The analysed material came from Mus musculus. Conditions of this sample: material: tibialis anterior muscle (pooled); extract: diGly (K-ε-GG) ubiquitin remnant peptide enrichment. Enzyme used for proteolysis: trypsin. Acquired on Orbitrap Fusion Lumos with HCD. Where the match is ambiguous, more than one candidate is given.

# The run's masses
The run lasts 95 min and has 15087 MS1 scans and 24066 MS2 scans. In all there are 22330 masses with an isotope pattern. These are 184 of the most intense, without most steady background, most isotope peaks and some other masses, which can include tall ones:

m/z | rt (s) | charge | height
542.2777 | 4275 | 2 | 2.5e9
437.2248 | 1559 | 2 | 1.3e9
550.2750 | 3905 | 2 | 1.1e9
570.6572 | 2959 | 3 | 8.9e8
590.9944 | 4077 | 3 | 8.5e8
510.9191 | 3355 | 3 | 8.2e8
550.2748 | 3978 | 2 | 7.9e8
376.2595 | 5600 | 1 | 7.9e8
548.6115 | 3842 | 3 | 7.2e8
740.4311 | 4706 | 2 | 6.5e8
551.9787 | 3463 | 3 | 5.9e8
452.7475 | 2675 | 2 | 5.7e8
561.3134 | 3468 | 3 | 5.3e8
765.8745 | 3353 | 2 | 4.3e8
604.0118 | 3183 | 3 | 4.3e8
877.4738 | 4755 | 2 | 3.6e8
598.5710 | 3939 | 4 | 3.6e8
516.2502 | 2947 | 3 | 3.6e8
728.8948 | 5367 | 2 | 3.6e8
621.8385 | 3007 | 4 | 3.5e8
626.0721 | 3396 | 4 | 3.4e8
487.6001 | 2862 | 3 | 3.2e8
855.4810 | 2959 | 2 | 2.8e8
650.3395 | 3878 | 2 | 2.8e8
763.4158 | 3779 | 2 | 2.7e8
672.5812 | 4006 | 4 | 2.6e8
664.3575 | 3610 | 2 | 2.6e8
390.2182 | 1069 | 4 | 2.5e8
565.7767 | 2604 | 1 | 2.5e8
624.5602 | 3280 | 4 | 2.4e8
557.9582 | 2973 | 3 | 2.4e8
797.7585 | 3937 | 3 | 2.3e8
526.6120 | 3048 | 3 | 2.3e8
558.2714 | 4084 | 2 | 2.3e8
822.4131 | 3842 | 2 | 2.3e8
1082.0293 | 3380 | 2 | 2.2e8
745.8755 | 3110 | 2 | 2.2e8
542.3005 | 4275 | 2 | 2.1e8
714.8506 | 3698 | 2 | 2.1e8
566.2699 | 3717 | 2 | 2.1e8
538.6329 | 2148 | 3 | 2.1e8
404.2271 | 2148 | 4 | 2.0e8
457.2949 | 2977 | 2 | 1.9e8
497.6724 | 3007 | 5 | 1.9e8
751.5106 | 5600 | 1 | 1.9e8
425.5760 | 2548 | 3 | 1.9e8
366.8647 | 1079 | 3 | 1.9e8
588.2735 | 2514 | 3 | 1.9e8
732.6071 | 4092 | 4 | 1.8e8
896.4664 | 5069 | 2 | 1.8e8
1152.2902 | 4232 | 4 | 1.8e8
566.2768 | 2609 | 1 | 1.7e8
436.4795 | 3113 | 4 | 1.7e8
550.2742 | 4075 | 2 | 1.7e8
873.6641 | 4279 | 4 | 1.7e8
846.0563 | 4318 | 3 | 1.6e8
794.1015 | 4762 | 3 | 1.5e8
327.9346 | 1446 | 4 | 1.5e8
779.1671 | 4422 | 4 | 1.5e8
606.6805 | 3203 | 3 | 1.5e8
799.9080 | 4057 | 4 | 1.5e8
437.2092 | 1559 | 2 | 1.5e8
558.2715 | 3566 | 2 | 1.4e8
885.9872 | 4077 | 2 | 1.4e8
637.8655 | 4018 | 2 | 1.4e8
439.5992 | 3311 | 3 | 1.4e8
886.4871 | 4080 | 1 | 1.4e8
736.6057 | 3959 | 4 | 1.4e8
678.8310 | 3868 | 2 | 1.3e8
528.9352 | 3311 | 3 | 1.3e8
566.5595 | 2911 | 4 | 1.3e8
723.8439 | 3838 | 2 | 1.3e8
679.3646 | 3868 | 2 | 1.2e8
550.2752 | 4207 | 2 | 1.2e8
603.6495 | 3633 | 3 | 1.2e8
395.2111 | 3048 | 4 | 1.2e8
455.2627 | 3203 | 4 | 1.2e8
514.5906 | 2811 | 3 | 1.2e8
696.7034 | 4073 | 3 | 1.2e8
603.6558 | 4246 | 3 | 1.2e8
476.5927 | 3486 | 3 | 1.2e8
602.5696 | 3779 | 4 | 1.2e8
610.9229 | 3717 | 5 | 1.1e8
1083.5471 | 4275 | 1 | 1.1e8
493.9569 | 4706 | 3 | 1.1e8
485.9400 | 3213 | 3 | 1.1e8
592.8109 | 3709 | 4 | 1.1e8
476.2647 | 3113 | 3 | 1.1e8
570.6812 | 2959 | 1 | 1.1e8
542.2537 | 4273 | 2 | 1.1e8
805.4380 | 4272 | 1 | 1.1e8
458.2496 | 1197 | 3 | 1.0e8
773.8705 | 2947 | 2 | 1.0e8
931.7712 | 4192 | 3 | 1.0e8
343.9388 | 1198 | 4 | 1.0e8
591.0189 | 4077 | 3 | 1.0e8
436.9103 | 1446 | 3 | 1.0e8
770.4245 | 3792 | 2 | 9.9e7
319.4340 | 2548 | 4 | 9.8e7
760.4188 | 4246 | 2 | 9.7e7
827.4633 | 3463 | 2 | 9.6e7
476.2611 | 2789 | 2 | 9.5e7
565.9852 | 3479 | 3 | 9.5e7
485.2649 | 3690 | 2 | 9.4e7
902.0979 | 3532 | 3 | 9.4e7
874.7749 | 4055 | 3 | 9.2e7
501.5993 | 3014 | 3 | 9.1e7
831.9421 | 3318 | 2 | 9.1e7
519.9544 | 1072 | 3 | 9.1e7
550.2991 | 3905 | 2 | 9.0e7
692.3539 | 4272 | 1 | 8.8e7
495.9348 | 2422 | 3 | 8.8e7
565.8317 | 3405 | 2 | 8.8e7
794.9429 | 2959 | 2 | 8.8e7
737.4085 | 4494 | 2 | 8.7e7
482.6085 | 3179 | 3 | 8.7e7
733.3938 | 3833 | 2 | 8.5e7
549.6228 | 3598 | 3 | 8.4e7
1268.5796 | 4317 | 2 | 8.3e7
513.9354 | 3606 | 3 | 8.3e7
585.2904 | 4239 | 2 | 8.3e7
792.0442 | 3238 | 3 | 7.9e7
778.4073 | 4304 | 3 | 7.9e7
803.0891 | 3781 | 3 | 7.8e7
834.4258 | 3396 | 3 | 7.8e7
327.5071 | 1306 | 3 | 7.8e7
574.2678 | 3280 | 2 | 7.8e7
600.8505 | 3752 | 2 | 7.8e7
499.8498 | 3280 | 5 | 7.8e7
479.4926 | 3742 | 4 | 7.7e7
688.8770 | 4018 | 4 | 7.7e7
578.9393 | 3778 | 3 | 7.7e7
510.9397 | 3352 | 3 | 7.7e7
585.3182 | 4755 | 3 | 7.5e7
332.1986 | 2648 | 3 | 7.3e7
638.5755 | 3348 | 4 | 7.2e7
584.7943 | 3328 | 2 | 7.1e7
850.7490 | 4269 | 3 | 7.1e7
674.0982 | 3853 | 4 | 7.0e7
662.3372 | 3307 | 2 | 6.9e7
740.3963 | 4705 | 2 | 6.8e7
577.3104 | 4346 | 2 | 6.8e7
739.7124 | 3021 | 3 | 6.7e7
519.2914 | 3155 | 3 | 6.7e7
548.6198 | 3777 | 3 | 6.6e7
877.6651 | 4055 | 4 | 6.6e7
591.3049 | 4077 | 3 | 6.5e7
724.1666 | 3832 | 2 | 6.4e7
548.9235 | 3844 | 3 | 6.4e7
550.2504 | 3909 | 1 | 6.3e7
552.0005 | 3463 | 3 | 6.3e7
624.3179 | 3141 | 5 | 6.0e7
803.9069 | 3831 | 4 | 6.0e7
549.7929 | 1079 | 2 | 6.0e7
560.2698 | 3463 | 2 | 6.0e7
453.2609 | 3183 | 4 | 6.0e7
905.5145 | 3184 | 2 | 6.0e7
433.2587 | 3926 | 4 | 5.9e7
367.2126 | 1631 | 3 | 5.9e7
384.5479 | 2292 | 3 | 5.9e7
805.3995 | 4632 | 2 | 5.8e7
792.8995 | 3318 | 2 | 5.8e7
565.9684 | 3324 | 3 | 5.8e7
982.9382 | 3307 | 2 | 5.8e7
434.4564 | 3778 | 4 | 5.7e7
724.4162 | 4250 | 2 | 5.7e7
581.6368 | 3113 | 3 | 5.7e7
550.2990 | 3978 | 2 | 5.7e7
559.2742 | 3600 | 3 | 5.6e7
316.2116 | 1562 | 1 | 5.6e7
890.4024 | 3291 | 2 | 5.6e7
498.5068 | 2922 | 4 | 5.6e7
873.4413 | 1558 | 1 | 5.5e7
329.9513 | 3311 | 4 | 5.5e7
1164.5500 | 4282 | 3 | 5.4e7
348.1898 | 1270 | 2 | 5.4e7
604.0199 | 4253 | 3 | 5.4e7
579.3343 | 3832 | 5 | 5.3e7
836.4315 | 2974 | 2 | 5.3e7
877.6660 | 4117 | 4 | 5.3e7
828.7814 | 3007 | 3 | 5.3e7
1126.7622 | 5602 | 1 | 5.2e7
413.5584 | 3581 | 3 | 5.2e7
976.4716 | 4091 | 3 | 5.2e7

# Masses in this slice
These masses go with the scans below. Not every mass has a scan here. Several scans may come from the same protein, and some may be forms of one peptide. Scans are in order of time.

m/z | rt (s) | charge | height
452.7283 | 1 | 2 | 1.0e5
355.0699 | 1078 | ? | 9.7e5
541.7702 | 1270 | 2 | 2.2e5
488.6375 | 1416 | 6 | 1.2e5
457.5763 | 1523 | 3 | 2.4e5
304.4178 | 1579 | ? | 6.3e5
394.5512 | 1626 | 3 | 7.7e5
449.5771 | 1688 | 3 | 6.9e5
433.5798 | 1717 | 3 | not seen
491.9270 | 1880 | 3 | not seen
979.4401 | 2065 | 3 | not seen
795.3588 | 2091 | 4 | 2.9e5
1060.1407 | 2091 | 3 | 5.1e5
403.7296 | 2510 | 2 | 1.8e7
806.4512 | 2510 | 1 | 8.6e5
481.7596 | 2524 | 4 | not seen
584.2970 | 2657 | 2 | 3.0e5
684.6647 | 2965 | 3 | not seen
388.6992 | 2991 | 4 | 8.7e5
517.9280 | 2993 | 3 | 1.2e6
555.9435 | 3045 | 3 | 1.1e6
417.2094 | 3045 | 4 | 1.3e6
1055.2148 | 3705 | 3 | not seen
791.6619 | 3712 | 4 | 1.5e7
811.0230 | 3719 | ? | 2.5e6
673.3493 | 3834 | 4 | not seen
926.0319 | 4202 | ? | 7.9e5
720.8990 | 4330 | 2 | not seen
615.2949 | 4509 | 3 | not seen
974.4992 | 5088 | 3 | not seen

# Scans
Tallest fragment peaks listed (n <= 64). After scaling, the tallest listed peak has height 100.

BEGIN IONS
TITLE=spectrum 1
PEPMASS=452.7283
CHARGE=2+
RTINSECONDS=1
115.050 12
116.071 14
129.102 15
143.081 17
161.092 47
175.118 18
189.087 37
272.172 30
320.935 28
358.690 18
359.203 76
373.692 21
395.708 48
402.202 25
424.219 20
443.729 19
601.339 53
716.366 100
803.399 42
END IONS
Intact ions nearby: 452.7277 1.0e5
Ion assignments: 175.12 is y1 +R, 272.17 is y2 +P, 359.20 is y3 +S, 601.34 is y4 +K(+114.04), 716.37 is y5 +D, 358.69 is y5^2, 803.40 is y6 +S, 402.20 is y6^2, 189.09 is b2 +TS, 161.09 is a2
Ranked matches:
1. TSDK(+114.04)SPR 99%
From: Synaptophysin-like protein 2 (Sypl2, O89104)

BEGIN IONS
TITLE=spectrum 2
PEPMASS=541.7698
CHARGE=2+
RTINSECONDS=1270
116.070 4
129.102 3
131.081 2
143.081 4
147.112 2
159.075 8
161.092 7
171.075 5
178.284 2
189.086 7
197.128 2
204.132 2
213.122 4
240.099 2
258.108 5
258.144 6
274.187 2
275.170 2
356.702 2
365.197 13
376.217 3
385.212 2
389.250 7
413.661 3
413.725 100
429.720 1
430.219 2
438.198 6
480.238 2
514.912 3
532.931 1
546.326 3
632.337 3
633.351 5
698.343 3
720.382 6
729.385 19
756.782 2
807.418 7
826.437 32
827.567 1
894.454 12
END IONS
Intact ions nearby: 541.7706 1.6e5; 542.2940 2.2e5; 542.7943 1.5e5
Ion assignments: 147.11 is y1 +K, 204.13 is y2 +G, 275.17 is y3 +A, 376.22 is y4 +T, 546.33 is y6 +GL, 633.35 is y7 +S, 720.38 is y8 +S, 807.42 is y9 +S, 894.45 is y10 +S, 189.09 is b2 +ST, 129.10 is y1-H2O, 258.14 is y3-NH3, 171.08 is b2-H2O, 258.11 is b3-H2O, 161.09 is a2
Ranked matches:
1. STSSSSGLTAGK 99%
From: MICOS complex subunit Mic60 (Immt, Q8CAQ8)

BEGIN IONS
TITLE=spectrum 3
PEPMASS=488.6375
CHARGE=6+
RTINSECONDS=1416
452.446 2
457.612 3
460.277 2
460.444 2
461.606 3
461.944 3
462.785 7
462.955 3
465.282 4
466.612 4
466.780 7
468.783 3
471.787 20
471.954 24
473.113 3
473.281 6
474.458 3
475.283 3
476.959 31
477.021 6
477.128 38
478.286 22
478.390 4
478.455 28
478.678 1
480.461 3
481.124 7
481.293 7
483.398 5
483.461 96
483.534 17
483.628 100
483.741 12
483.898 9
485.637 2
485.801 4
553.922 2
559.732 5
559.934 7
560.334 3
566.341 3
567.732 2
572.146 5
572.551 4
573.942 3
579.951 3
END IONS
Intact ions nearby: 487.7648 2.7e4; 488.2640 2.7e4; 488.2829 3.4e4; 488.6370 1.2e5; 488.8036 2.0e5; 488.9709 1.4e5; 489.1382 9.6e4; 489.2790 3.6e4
Ion assignments: no assignments
Ranked matches: no reliable match

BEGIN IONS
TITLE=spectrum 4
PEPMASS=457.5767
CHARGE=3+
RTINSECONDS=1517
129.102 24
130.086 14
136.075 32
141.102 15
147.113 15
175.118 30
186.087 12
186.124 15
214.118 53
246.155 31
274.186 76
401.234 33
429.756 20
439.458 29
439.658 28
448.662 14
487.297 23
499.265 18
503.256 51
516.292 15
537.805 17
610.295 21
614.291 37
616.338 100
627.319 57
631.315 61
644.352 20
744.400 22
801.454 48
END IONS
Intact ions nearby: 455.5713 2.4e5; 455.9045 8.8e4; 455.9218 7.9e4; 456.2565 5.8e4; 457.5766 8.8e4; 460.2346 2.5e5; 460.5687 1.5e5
Ion assignments: 175.12 is y1 +R, 274.19 is y2 +V, 503.26 is y4 +ND, 631.32 is y5 +Q, 744.40 is y6 +L, 499.27 is b5, 627.32 is b6 +Q, 614.29 is y5-NH3, 610.30 is b6-NH3, 186.09 is int. GQ
Ranked matches:
1. AK(+114.04)AGGQLQNDVR 99%
From: Nebulin-related-anchoring protein (Nrap, Q80XB4)

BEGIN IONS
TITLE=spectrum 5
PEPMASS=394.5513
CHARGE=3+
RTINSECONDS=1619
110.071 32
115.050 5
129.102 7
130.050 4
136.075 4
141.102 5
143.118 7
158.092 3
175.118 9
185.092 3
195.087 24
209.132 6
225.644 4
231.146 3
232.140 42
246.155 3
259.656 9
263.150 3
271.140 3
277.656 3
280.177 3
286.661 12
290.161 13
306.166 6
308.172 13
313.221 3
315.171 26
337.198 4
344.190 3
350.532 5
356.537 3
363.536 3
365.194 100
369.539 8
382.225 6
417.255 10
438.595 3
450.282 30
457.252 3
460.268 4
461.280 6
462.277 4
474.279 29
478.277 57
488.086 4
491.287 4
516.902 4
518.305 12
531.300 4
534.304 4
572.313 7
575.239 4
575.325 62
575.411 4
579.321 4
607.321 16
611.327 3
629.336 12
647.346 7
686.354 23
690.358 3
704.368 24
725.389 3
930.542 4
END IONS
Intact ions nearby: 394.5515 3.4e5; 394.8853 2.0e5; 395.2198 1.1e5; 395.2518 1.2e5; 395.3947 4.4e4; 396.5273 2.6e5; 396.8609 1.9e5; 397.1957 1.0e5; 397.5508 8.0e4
Ion assignments: 175.12 is y1 +R, 232.14 is y2 +G, 474.28 is y3 +K(+114.04), 575.33 is y4 +T, 704.37 is y5 +E, 195.09 is b2 +HG, 308.17 is b3 +L, 365.19 is b4 +G, 478.28 is b5 +I, 607.32 is b6 +E, 158.09 is y1-NH3, 457.25 is y3-NH3, 686.35 is y5-H2O, 290.16 is b3-H2O, 460.27 is b5-H2O, 690.36 is b7-H2O, 280.18 is a3, 337.20 is a4, 450.28 is a5, 579.32 is a6, 344.19 is int. TK(+114.04), 110.07 is imm(H)
Ranked matches:
1. HGLGIETK(+114.04)GR 99%
From: Junctophilin-2 (Jph2, Q9ET78)

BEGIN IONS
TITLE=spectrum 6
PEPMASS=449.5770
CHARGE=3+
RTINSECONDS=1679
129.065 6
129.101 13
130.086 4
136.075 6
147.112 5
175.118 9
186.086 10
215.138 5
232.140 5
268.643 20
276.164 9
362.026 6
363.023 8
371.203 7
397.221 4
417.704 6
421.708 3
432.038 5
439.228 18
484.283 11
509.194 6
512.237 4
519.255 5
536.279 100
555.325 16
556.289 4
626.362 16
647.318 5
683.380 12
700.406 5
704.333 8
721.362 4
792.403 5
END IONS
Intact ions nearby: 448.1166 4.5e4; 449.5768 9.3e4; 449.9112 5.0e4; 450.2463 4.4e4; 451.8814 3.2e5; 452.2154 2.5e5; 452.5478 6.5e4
Ion assignments: 175.12 is y1 +R, 276.16 is y2 +T, 439.23 is y3 +Y, 536.28 is y4 +P, 268.64 is y4^2, 721.36 is y6 +GQ, 792.40 is y7 +A, 371.20 is b2 +K(+114.04)Q, 484.28 is b3 +L, 555.33 is b4 +A, 626.36 is b5 +A, 683.38 is b6 +G, 519.26 is y4-NH3, 647.32 is y5-NH3, 704.33 is y6-NH3, 397.22 is b7-H2O^2, 129.07 is int. AG, 186.09 is int. GQ, 136.08 is imm(Y)
Ranked matches:
1. K(+114.04)QLAAGQPYTR 99%
From: Cullin-associated NEDD8-dissociated protein 2 (Cand2, Q6ZQ73)

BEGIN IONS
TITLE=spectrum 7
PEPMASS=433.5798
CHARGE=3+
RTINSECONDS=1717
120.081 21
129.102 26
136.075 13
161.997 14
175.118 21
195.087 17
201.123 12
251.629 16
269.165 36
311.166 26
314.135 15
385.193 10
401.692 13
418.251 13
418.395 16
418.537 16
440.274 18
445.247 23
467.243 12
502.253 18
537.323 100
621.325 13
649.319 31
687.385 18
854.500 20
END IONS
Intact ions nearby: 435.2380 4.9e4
Ion assignments: 175.12 is y1 +R, 440.27 is y3 +HK, 537.32 is y4 +P, 269.17 is y4^2, 854.50 is y7 +GFL, 195.09 is b2 +HG, 502.25 is b5 +HLG, 251.63 is b5^2, 649.32 is b6 +F, 314.14 is b3-H2O, 621.33 is a6, 120.08 is imm(F)
Ranked matches:
1. HGHLGFLPHKR 99%
From: Large ribosomal subunit protein uL3-like (Rpl3l, E9PWZ3)

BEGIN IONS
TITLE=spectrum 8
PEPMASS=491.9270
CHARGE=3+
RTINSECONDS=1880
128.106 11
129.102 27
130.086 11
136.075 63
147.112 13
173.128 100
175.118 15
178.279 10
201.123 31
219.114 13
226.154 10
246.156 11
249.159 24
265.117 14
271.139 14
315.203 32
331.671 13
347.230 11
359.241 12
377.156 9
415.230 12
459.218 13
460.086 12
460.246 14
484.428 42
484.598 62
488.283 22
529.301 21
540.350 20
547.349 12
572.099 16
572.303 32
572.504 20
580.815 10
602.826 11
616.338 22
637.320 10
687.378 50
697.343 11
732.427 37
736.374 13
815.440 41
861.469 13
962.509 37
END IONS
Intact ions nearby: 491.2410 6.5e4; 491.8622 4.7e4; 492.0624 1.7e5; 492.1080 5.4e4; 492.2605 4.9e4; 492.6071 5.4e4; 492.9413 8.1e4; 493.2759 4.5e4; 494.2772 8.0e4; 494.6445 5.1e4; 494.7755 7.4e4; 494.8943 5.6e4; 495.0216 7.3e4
Ion assignments: 175.12 is y1 +R, 246.16 is y2 +A, 359.24 is y3 +L, 488.28 is y4 +E, 616.34 is y5 +Q, 687.38 is y6 +A, 815.44 is y7 +Q, 637.32 is y10^2 +DTK(+114.04), 201.12 is b2 +TV, 173.13 is a2, 459.22 is int. DTK(+114.04)
Ranked matches:
1. TVDTK(+114.04)QAQELAR 99%
From: GTPase KRas (Kras, P32883)

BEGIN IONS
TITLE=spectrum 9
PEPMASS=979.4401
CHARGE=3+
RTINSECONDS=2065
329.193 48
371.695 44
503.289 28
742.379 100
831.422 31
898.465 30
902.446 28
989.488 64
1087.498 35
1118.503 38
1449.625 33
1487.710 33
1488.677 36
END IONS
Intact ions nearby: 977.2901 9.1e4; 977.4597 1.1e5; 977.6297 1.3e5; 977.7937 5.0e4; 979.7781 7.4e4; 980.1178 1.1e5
Ion assignments: 503.29 is y5, 831.42 is y8 +AEQ, 902.45 is y9 +A, 989.49 is y10 +S, 1487.71 is y15, 1449.63 is b13, 742.38 is y7-H2O, 371.70 is y7-H2O^2
Ranked matches:
1. ETPWHGQGQDQGQGPSQESAAEQGAVEK 60%
2. none of these 40%
From: Synaptophysin-like protein 2 (Sypl2, O89104), if the peptide is right

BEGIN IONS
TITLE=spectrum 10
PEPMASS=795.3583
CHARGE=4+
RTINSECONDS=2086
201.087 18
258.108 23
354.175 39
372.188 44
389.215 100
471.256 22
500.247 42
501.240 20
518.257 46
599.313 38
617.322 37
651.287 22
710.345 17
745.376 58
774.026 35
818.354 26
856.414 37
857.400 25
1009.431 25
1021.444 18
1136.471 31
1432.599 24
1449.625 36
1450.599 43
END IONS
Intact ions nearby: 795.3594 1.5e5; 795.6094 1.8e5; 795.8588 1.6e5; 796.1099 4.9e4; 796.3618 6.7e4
Ion assignments: 389.22 is y2 +K(+114.04)Q, 518.26 is y3 +E, 617.32 is y4 +V, 745.38 is y6 +GA, 651.29 is b5, 1021.44 is b9, 1136.47 is b10 +D, 1449.63 is b13 +QGQ, 372.19 is y2-NH3, 500.25 is y3-H2O, 599.31 is y4-H2O, 856.41 is y7-NH3, 818.35 is b7-H2O, 1432.60 is b13-NH3, 201.09 is int. AE, 258.11 is int. QE, 471.26 is int. VEK(+114.04)
Ranked matches:
1. ETPWHGQGQDQGQGPSQESAAEQGAVEK(+114.04)Q 90%
From: Synaptophysin-like protein 2 (Sypl2, O89104)

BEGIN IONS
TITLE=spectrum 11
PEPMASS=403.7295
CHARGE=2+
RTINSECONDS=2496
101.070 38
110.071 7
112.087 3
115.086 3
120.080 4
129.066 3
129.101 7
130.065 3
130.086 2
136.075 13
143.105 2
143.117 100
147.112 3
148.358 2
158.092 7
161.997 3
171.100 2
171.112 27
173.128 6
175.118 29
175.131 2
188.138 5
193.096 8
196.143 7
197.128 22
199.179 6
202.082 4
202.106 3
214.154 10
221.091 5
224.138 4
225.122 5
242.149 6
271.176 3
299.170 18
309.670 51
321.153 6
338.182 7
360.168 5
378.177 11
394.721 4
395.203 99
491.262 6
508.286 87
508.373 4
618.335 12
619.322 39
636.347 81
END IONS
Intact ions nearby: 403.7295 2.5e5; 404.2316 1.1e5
Ion assignments: 175.12 is y1 +R, 338.18 is y2 +Y, 395.20 is y3 +G, 508.29 is y4 +I, 636.35 is y5 +Q, 171.11 is b2 +GL, 299.17 is b3 +Q, 158.09 is y1-NH3, 321.15 is y2-NH3, 378.18 is y3-NH3, 491.26 is y4-NH3, 619.32 is y5-NH3, 143.12 is a2, 271.18 is a3, 394.72 is prec-H2O^2, 193.10 is int. GY-CO, 214.15 is int. LQ-CO, 221.09 is int. GY, 242.15 is int. LQ, 101.07 is imm(Q), 112.09 is imm(R-NH3), 136.08 is imm(Y)
Ranked matches:
1. GLQIGYR 95%
From: Nebulin-related-anchoring protein (Nrap, Q80XB4)

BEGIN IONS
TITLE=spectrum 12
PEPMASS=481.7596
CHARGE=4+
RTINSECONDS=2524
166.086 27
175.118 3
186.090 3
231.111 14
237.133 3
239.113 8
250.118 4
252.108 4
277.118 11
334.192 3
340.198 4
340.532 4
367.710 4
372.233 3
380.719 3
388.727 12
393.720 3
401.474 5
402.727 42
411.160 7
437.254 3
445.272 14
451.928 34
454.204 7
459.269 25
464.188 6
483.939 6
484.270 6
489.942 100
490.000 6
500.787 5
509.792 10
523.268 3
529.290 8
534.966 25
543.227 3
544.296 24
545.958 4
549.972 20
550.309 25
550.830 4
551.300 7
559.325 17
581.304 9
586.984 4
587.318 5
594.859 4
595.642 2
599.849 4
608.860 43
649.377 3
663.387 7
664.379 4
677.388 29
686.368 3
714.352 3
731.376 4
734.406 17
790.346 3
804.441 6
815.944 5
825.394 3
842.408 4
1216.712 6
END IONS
Ion assignments: 166.09 is y1 +F, 372.23 is b3 +SKR, 334.19 is b6^2 +PPT, 804.44 is b7 +H, 402.73 is b7^2, 459.27 is b8^2 +I, 509.79 is b9^2 +T, 340.20 is b9^3, 559.33 is b10^2 +V, 1216.71 is b11 +V, 608.86 is b11^2, 677.39 is b12^2 +H, 451.93 is b12^3, 734.41 is b13^2 +N, 489.94 is b13^3, 815.94 is b14^2 +Y, 544.30 is b14^3, 586.98 is b15^3 +Q, 277.12 is y2-NH3, 790.35 is y6-NH3, 649.38 is b6-H2O, 393.72 is b7-H2O^2, 500.79 is b9-H2O^2, 599.85 is b11-H2O^2, 237.13 is int. VH, 239.11 is int. TH, 252.11 is int. HN, 543.23 is int. HNYQ, 340.53 is b9^3 13C, 587.32 is b15^3 13C
Ranked matches:
1. SKRPPTHITVVHNYQF 99%
From: Carnitine O-acetyltransferase (Crat, P47934)

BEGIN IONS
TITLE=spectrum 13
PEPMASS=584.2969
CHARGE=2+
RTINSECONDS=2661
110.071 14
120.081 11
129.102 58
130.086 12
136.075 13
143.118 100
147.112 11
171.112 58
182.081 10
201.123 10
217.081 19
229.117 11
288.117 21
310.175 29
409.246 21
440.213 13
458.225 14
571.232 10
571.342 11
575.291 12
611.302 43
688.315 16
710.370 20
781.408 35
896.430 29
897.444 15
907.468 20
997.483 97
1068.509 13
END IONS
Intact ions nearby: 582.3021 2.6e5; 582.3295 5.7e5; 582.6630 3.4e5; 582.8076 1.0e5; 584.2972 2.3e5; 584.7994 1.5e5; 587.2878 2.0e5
Ion assignments: no assignments
Ranked matches: unassigned

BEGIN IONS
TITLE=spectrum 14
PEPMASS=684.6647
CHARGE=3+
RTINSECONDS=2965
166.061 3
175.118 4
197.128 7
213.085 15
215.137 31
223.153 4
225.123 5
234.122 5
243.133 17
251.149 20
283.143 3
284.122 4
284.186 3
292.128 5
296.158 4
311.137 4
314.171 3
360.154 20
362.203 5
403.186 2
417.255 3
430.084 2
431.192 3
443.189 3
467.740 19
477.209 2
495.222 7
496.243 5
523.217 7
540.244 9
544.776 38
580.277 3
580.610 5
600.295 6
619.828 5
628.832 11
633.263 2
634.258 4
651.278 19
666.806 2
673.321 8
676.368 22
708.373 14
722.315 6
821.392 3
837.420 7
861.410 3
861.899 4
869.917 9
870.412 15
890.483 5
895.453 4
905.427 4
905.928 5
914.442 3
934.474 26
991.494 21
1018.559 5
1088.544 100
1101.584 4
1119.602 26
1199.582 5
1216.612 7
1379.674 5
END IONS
Ion assignments: 175.12 is y1 +R, 417.26 is y2 +K(+114.04), 708.37 is y4 +YQ, 837.42 is y5 +E, 934.47 is y6 +P, 467.74 is y6^2, 991.49 is y7 +G, 496.24 is y7^2, 1088.54 is y8 +P, 544.78 is y8^2, 1216.61 is y9 +Q, 1379.67 is y10 +Y, 821.39 is y12^2 +DF, 869.92 is y13^2 +P, 580.28 is y13^3, 905.43 is y14^2 +A, 243.13 is b2 +EL, 314.17 is b3 +A, 673.32 is b6 +PDF, 1199.58 is y9-NH3, 600.30 is y9-NH3^2, 861.41 is y13-NH3^2, 225.12 is b2-H2O, 296.16 is b3-H2O, 215.14 is a2, 213.09 is int. PD, 283.14 is int. FY-CO, 284.12 is int. APD, 292.13 is int. YQ, 311.14 is int. FY, 360.15 is int. PDF, 431.19 is int. APDF, 523.22 is int. PDFY, 651.28 is int. PDFYQ, 580.61 is y13^3 13C, 870.41 is y13^2 13C, 905.93 is y14^2 13C
Ranked matches:
1. ELAPDFYQPGPEYQK(+114.04)R 99%
From: Junctophilin-2 (Jph2, Q9ET78)

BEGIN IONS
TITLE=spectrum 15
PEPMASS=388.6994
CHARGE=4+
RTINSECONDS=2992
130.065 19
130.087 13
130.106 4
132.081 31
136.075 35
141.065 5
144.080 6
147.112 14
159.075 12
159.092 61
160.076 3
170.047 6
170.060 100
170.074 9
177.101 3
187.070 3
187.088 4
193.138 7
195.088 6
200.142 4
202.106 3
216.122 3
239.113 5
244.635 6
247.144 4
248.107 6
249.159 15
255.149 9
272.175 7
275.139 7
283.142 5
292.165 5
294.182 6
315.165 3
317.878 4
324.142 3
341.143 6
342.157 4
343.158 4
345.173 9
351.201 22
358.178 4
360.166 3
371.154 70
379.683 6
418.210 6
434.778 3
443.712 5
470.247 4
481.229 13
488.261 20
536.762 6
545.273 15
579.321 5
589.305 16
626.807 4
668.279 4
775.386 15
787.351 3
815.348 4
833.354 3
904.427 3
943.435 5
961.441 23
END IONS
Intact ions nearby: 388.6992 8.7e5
Ion assignments: 147.11 is y1 +K, 294.18 is y2 +F, 351.20 is y3 +G, 488.26 is y4 +H, 244.64 is y4^2, 589.31 is y5 +T, 775.39 is y6 +W, 904.43 is y7 +E, 961.44 is y8 +G, 481.23 is y8^2, 545.27 is y9^2 +K, 626.81 is y10^2 +Y, 418.21 is y10^3, 130.09 is y1-NH3, 470.25 is y4-H2O, 379.68 is y6-NH3^2, 443.71 is y7-H2O^2, 943.44 is y8-H2O, 536.76 is y9-NH3^2, 272.18 is a2, 159.08 is int. GE-CO, 187.07 is int. GE, 195.09 is int. HG, 239.11 is int. TH, 292.17 is int. YK, 315.17 is int. KGE, 342.16 is int. HGF, 136.08 is imm(Y), 159.09 is imm(W), 160.08 is int. GE-CO 13C
Ranked matches:
1. WLYKGEWTHGFK 99%
From: Junctophilin-2 (Jph2, Q9ET78)

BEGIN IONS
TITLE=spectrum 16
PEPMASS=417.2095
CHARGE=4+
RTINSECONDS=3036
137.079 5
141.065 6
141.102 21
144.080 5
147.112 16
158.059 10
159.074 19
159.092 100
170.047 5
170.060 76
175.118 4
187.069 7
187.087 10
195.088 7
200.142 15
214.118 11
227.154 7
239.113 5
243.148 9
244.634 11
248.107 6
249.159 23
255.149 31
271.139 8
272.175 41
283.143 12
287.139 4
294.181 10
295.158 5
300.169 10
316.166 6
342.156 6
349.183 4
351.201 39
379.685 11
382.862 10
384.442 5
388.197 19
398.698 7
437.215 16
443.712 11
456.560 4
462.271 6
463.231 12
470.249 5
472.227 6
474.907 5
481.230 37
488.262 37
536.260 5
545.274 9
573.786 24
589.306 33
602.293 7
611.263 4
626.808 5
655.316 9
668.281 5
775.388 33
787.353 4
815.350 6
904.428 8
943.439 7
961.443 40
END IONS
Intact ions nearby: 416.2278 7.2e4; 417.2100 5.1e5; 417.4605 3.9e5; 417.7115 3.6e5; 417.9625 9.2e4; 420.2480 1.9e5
Relative to scan 15, the neutral mass is about 114.04 Da heavier. Recurring here: scan 15's y3, y4, y4^2, y5, y6, y7, y8 and y8^2. Moved by the same mass, divided by the ion's charge: that scan's y9^2 to 602.29.
Ion assignments: 147.11 is y1 +K, 294.18 is y2 +F, 351.20 is y3 +G, 488.26 is y4 +H, 244.63 is y4^2, 589.31 is y5 +T, 295.16 is y5^2, 775.39 is y6 +W, 388.20 is y6^2, 904.43 is y7 +E, 961.44 is y8 +G, 481.23 is y8^2, 602.29 is y9^2 +K(+114.04), 300.17 is b2 +WL, 463.23 is b3 +Y, 470.25 is y4-H2O, 379.69 is y6-NH3^2, 443.71 is y7-H2O^2, 943.44 is y8-H2O, 472.23 is y8-H2O^2, 437.22 is b6-H2O^2, 272.18 is a2, 159.07 is int. GE-CO, 187.07 is int. GE, 195.09 is int. HG, 239.11 is int. TH, 342.16 is int. HGF, 159.09 is imm(W)
Ranked matches:
1. WLYK(+114.04)GEWTHGFK 99%
From: Junctophilin-2 (Jph2, Q9ET78)

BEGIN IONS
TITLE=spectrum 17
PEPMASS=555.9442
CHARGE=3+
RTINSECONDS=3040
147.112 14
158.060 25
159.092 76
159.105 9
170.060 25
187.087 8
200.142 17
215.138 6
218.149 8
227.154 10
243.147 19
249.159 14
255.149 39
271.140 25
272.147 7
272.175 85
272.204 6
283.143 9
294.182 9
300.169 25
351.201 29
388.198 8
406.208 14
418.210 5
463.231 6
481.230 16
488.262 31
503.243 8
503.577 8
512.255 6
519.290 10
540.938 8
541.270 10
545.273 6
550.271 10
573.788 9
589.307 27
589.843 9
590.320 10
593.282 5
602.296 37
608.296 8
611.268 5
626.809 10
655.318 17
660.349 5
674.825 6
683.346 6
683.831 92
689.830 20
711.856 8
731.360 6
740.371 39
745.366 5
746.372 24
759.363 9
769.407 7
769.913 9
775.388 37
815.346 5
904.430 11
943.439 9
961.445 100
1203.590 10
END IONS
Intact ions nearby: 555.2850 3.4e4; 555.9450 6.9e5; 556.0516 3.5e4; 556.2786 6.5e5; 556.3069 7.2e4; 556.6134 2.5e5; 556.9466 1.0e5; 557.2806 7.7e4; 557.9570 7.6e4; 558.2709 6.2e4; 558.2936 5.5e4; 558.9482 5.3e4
Same neutral mass as scan 16, in a different charge state and at about the same time. Recurring here: scan 16's y4, y5, y6, y6^2, y7, y8, y8^2 and y9^2.
Ion assignments: 147.11 is y1 +K, 294.18 is y2 +F, 351.20 is y3 +G, 488.26 is y4 +H, 589.31 is y5 +T, 775.39 is y6 +W, 388.20 is y6^2, 904.43 is y7 +E, 961.45 is y8 +G, 481.23 is y8^2, 1203.59 is y9 +K(+114.04), 602.30 is y9^2, 683.83 is y10^2 +Y, 740.37 is y11^2 +L, 300.17 is b2 +WL, 463.23 is b3 +Y, 943.44 is y8-H2O, 674.83 is y10-H2O^2, 731.36 is y11-H2O^2, 745.37 is b5-NH3, 272.18 is a2, 550.27 is prec-NH3^3, 406.21 is int. YK(+114.04), 519.29 is int. LYK(+114.04), 159.09 is imm(W)
Ranked matches:
1. WLYK(+114.04)GEWTHGFK 99%
From: Junctophilin-2 (Jph2, Q9ET78)

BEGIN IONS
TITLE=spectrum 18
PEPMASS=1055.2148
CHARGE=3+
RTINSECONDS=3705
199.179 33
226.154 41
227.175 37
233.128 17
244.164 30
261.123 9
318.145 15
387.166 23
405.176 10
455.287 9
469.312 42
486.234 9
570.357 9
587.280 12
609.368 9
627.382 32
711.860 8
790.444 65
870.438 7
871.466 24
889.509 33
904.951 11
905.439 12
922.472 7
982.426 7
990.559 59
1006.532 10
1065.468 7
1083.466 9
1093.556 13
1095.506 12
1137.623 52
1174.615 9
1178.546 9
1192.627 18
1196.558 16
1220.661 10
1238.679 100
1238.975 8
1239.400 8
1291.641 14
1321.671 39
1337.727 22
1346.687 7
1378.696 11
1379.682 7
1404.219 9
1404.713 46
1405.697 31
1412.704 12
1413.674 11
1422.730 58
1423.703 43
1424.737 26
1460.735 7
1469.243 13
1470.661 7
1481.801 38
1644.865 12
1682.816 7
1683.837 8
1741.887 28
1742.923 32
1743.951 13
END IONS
Ion assignments: 244.16 is y2 +PK, 469.31 is y4 +PK, 570.36 is y5 +T, 627.38 is y6 +G, 790.44 is y7 +Y, 889.51 is y8 +V, 990.56 is y9 +T, 1137.62 is y10 +F, 1238.68 is y11 +T, 1337.73 is y12 +V, 1481.80 is y14 +GS, 1644.87 is y15 +Y, 1741.89 is y16 +P, 871.47 is y16^2, 1412.70 is y26^2, 1469.24 is y27^2 +L, 227.18 is b2 +IL, 455.29 is b4 +LD, 1006.53 is b9, 1093.56 is b10 +S, 1192.63 is b11 +V, 1321.67 is b12 +E, 1422.73 is b13 +T, 711.86 is b13^2, 1682.82 is b15 +PY, 870.44 is b16^2 +G, 1460.74 is b27^2, 226.15 is y2-H2O, 609.37 is y6-H2O, 1220.66 is y11-H2O, 1346.69 is y25-NH3^2, 1174.62 is b11-H2O, 1404.71 is b13-H2O, 1405.70 is b13-NH3, 904.95 is b17-H2O^2, 905.44 is b17-NH3^2, 199.18 is a2, 233.13 is int. PY-CO, 261.12 is int. PY, 318.15 is int. PYG, 405.18 is int. PYGS
Ranked matches:
1. ILLDQGQTHSVETPYGSVTFTVYGTPKPK 99%
From: Protein NDRG2 (Ndrg2, Q9QYG0)

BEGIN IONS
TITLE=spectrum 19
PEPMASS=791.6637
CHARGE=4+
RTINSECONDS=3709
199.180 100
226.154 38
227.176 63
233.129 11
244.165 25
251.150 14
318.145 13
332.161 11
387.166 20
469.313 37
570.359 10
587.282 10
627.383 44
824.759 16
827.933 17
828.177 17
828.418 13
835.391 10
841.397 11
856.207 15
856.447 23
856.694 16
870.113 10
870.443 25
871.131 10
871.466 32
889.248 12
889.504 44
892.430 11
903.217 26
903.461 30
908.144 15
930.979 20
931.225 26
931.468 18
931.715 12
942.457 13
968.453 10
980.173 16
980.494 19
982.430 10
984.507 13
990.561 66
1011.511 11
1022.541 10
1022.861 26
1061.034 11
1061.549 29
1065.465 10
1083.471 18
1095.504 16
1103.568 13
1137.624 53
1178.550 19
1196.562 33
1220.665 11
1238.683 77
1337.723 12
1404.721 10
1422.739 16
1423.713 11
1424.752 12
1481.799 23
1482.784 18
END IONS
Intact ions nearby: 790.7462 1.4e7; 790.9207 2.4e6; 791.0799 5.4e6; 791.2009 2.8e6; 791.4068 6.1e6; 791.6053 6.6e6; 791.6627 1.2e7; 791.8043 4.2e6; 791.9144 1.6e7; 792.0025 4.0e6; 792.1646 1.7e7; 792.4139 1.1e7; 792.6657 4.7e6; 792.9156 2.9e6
The same neutral mass as scan 18, at another charge and at about the same time. Recurring here: scan 18's y6, y8, y9, y10, y11, y12, y14 and y16^2.
Ion assignments: 244.17 is y2 +PK, 469.31 is y4 +PK, 570.36 is y5 +T, 627.38 is y6 +G, 889.50 is y8 +VY, 990.56 is y9 +T, 1137.62 is y10 +F, 1238.68 is y11 +T, 1337.72 is y12 +V, 1424.75 is y13 +S, 1481.80 is y14 +G, 871.47 is y16^2 +PY, 227.18 is b2 +IL, 1422.74 is b13, 870.44 is b16^2 +PYG, 226.15 is y2-H2O, 1220.67 is y11-H2O, 1404.72 is b13-H2O, 199.18 is a2, 318.15 is int. PYG
Ranked matches:
1. ILLDQGQTHSVETPYGSVTFTVYGTPKPK 90%
From: Protein NDRG2 (Ndrg2, Q9QYG0)

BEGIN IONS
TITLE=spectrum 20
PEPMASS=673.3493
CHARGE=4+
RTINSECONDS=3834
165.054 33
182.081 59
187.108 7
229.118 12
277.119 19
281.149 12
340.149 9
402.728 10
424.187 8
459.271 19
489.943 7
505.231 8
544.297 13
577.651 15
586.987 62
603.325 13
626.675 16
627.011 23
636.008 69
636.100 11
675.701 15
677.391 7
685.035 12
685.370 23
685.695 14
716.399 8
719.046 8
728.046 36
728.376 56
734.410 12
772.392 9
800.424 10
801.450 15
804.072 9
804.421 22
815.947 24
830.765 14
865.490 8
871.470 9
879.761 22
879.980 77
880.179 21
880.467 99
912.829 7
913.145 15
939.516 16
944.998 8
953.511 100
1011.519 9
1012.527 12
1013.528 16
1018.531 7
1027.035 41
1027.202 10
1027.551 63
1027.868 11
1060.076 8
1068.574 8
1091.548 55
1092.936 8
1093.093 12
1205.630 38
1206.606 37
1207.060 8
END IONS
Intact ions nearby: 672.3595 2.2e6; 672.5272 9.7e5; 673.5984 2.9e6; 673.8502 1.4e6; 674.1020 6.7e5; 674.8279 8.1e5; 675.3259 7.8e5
Compared with scan 12, this peptide measures about 766.36 Da heavier. Shared peaks include that scan's b7^2, b8^2, b12^2, b13^2, b13^3, b14^2, b14^3 and b15^3.
Ion assignments: 182.08 is y1 +Y, 281.15 is y2 +V, 402.73 is b7^2, 459.27 is b8^2 +I, 677.39 is b12^2, 734.41 is b13^2 +N, 489.94 is b13^3, 815.95 is b14^2 +Y, 544.30 is b14^3, 879.98 is b15^2 +Q, 586.99 is b15^3, 953.51 is b16^2 +F, 636.01 is b16^3, 1027.04 is b17^2 +F, 685.04 is b17^3, 1091.55 is b18^2 +E, 728.05 is b18^3, 1205.63 is b20^2 +LD, 804.07 is b20^3, 871.47 is b15-NH3^2, 945.00 is b16-NH3^2, 1018.53 is b17-NH3^2, 229.12 is int. LD, 277.12 is int. FE, 424.19 is int. FFE, 505.23 is int. FELD, 685.37 is b17^3 13C, 728.38 is b18^3 13C
Ranked matches:
1. SKRPPTHITVVHNYQFFELDVY 99%
From: Carnitine O-acetyltransferase (Crat, P47934)

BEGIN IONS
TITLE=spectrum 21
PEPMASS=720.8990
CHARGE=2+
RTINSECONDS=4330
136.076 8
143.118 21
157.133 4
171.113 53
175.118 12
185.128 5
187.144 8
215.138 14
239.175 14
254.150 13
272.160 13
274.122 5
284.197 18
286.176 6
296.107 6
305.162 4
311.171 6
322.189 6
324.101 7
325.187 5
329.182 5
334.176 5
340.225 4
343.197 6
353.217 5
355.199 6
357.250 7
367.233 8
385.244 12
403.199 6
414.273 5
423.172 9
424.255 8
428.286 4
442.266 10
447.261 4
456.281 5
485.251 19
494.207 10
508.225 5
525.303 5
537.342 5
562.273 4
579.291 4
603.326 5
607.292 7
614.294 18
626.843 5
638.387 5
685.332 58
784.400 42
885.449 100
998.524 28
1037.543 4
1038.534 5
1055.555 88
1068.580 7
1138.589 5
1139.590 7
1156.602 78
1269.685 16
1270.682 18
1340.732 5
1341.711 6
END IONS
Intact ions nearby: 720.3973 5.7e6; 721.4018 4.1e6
Ion assignments: no assignments
Ranked matches: none found
Some peaks fit a peptide that may have been co-isolated: VALTGLTVAEYFR/2 at m/z 720.40, with 171.11 is b2, 175.12 is y1, 284.20 is b3, 322.19 is y2, 385.24 is b4, 442.27 is b5, 485.25 is y3, 614.29 is y4, 685.33 is y5, 784.40 is y6, 885.45 is y7, 998.52 is y8, 1055.56 is y9, 1156.60 is y10, 1269.69 is y11

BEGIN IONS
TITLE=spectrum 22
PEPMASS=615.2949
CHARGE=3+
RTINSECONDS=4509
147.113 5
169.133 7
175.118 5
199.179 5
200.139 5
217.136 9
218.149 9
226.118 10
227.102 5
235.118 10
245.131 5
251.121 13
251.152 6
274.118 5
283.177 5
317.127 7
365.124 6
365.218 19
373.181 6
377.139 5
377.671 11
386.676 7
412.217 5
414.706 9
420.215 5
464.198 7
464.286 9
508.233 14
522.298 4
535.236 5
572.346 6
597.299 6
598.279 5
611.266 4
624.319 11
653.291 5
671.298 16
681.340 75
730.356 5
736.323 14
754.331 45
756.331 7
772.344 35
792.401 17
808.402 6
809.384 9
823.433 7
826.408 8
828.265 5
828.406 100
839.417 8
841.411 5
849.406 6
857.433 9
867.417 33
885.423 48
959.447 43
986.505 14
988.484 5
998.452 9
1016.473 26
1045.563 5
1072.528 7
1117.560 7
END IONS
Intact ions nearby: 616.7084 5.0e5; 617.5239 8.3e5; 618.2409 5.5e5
Ion assignments: 147.11 is y1 +K, 218.15 is y2 +A, 365.22 is y3 +F, 464.29 is y4 +V, 624.32 is y5 +C(+57.02), 681.34 is y6 +G, 828.41 is y7 +F, 414.71 is y7^2, 959.45 is y8 +M, 1072.53 is y9 +L, 235.12 is b2 +HP, 508.23 is b4 +C(+57.02)L, 671.30 is b5 +Y, 772.34 is b6 +T, 386.68 is b6^2, 885.42 is b7 +L, 1016.47 is b8 +M, 200.14 is y2-H2O, 377.14 is b3-H2O, 653.29 is b5-H2O, 754.33 is b6-H2O, 377.67 is b6-H2O^2, 867.42 is b7-H2O, 998.45 is b8-H2O, 857.43 is a7, 217.14 is int. LM-CO, 245.13 is int. LM, 317.13 is int. GC(+57.02)V, 464.20 is int. FGC(+57.02)V
Ranked matches:
1. HPC(+57.02)LYTLMFGC(+57.02)VFAK 99%
From: Cholinephosphotransferase 1 (Chpt1, Q8C025)

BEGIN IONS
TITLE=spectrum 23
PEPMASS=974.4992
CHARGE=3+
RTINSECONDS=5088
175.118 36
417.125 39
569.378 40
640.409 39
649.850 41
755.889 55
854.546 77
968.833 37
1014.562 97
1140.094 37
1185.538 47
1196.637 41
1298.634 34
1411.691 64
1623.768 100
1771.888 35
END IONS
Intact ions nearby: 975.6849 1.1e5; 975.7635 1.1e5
Ion assignments: 175.12 is y1 +R, 569.38 is y5, 640.41 is y6 +A, 854.55 is y8 +TL, 1014.56 is y9 +C(+57.02), 649.85 is y11^2 +FH, 755.89 is y13^2 +PD, 1140.09 is y20^2, 1196.64 is y21^2 +I, 417.13 is b4, 1185.54 is b11, 1298.63 is b12 +L, 1411.69 is b13 +L, 1623.77 is b15 +PD, 968.83 is prec-NH3^3
Ranked matches:
1. C(+39.99)MAALISSRPDLLPDFHC(+57.02)TLAPALIR 35%
2. none of these 65%
From: Cullin-associated NEDD8-dissociated protein 2 (Cand2, Q6ZQ73), if the peptide is right

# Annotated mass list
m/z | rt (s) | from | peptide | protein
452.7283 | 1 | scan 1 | TSDK(+114.04)SPR | Sypl2
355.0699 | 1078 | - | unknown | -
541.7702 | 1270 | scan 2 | STSSSSGLTAGK | Immt
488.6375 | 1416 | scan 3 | unknown | -
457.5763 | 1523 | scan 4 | AK(+114.04)AGGQLQNDVR | Nrap
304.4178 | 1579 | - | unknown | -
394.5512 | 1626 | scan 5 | HGLGIETK(+114.04)GR | Jph2
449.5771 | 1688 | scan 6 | K(+114.04)QLAAGQPYTR | Cand2
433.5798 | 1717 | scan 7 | HGHLGFLPHKR | Rpl3l
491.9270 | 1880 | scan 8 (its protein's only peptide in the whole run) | TVDTK(+114.04)QAQELAR | Kras (rests on one peptide)
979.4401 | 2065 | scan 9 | ETPWHGQGQDQGQGPSQESAAEQGAVEK (uncertain) | Sypl2, if the peptide is right
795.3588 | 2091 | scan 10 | ETPWHGQGQDQGQGPSQESAAEQGAVEK(+114.04)Q | Sypl2
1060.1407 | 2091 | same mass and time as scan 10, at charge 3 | ETPWHGQGQDQGQGPSQESAAEQGAVEK(+114.04)Q | Sypl2
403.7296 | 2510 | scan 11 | GLQIGYR | Nrap
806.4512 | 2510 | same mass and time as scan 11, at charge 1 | GLQIGYR | Nrap
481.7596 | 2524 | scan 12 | SKRPPTHITVVHNYQF | Crat
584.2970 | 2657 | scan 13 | unknown | -
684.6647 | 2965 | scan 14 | ELAPDFYQPGPEYQK(+114.04)R | Jph2
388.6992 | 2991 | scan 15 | WLYKGEWTHGFK | Jph2
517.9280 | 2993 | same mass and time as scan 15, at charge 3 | WLYKGEWTHGFK | Jph2
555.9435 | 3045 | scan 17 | WLYK(+114.04)GEWTHGFK | Jph2
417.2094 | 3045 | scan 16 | WLYK(+114.04)GEWTHGFK | Jph2
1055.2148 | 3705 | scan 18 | ILLDQGQTHSVETPYGSVTFTVYGTPKPK | Ndrg2
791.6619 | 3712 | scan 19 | ILLDQGQTHSVETPYGSVTFTVYGTPKPK | Ndrg2
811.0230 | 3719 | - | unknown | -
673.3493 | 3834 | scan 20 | SKRPPTHITVVHNYQFFELDVY | Crat
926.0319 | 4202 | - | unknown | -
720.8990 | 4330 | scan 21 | unknown | -
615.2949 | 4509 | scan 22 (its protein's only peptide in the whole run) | HPC(+57.02)LYTLMFGC(+57.02)VFAK | Chpt1 (rests on one peptide)
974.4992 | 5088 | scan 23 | C(+39.99)MAALISSRPDLLPDFHC(+57.02)TLAPALIR (only a guess) | Cand2, if the peptide is right

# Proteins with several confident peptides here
- Scans 1 and 10: 2 peptides of Synaptophysin-like protein 2 (Sypl2, O89104). These scans cover residues 10-16 and 236-264 of its 264 residues. Scan 9 may belong here too.
- Scans 4 and 11: 2 peptides of Nebulin-related-anchoring protein (Nrap, Q80XB4). These scans cover residues 214-225 and 1557-1563 of its 1728 residues.
- Scans 5, 14, 15, 16 and 17: 3 peptides of Junctophilin-2 (Jph2, Q9ET78). These scans cover residues 70-91 and 415-430 of its 696 residues.
- Scans 12 and 20: 2 peptides of Carnitine O-acetyltransferase (Crat, P47934). These scans cover residues 196-217 of its 626 residues.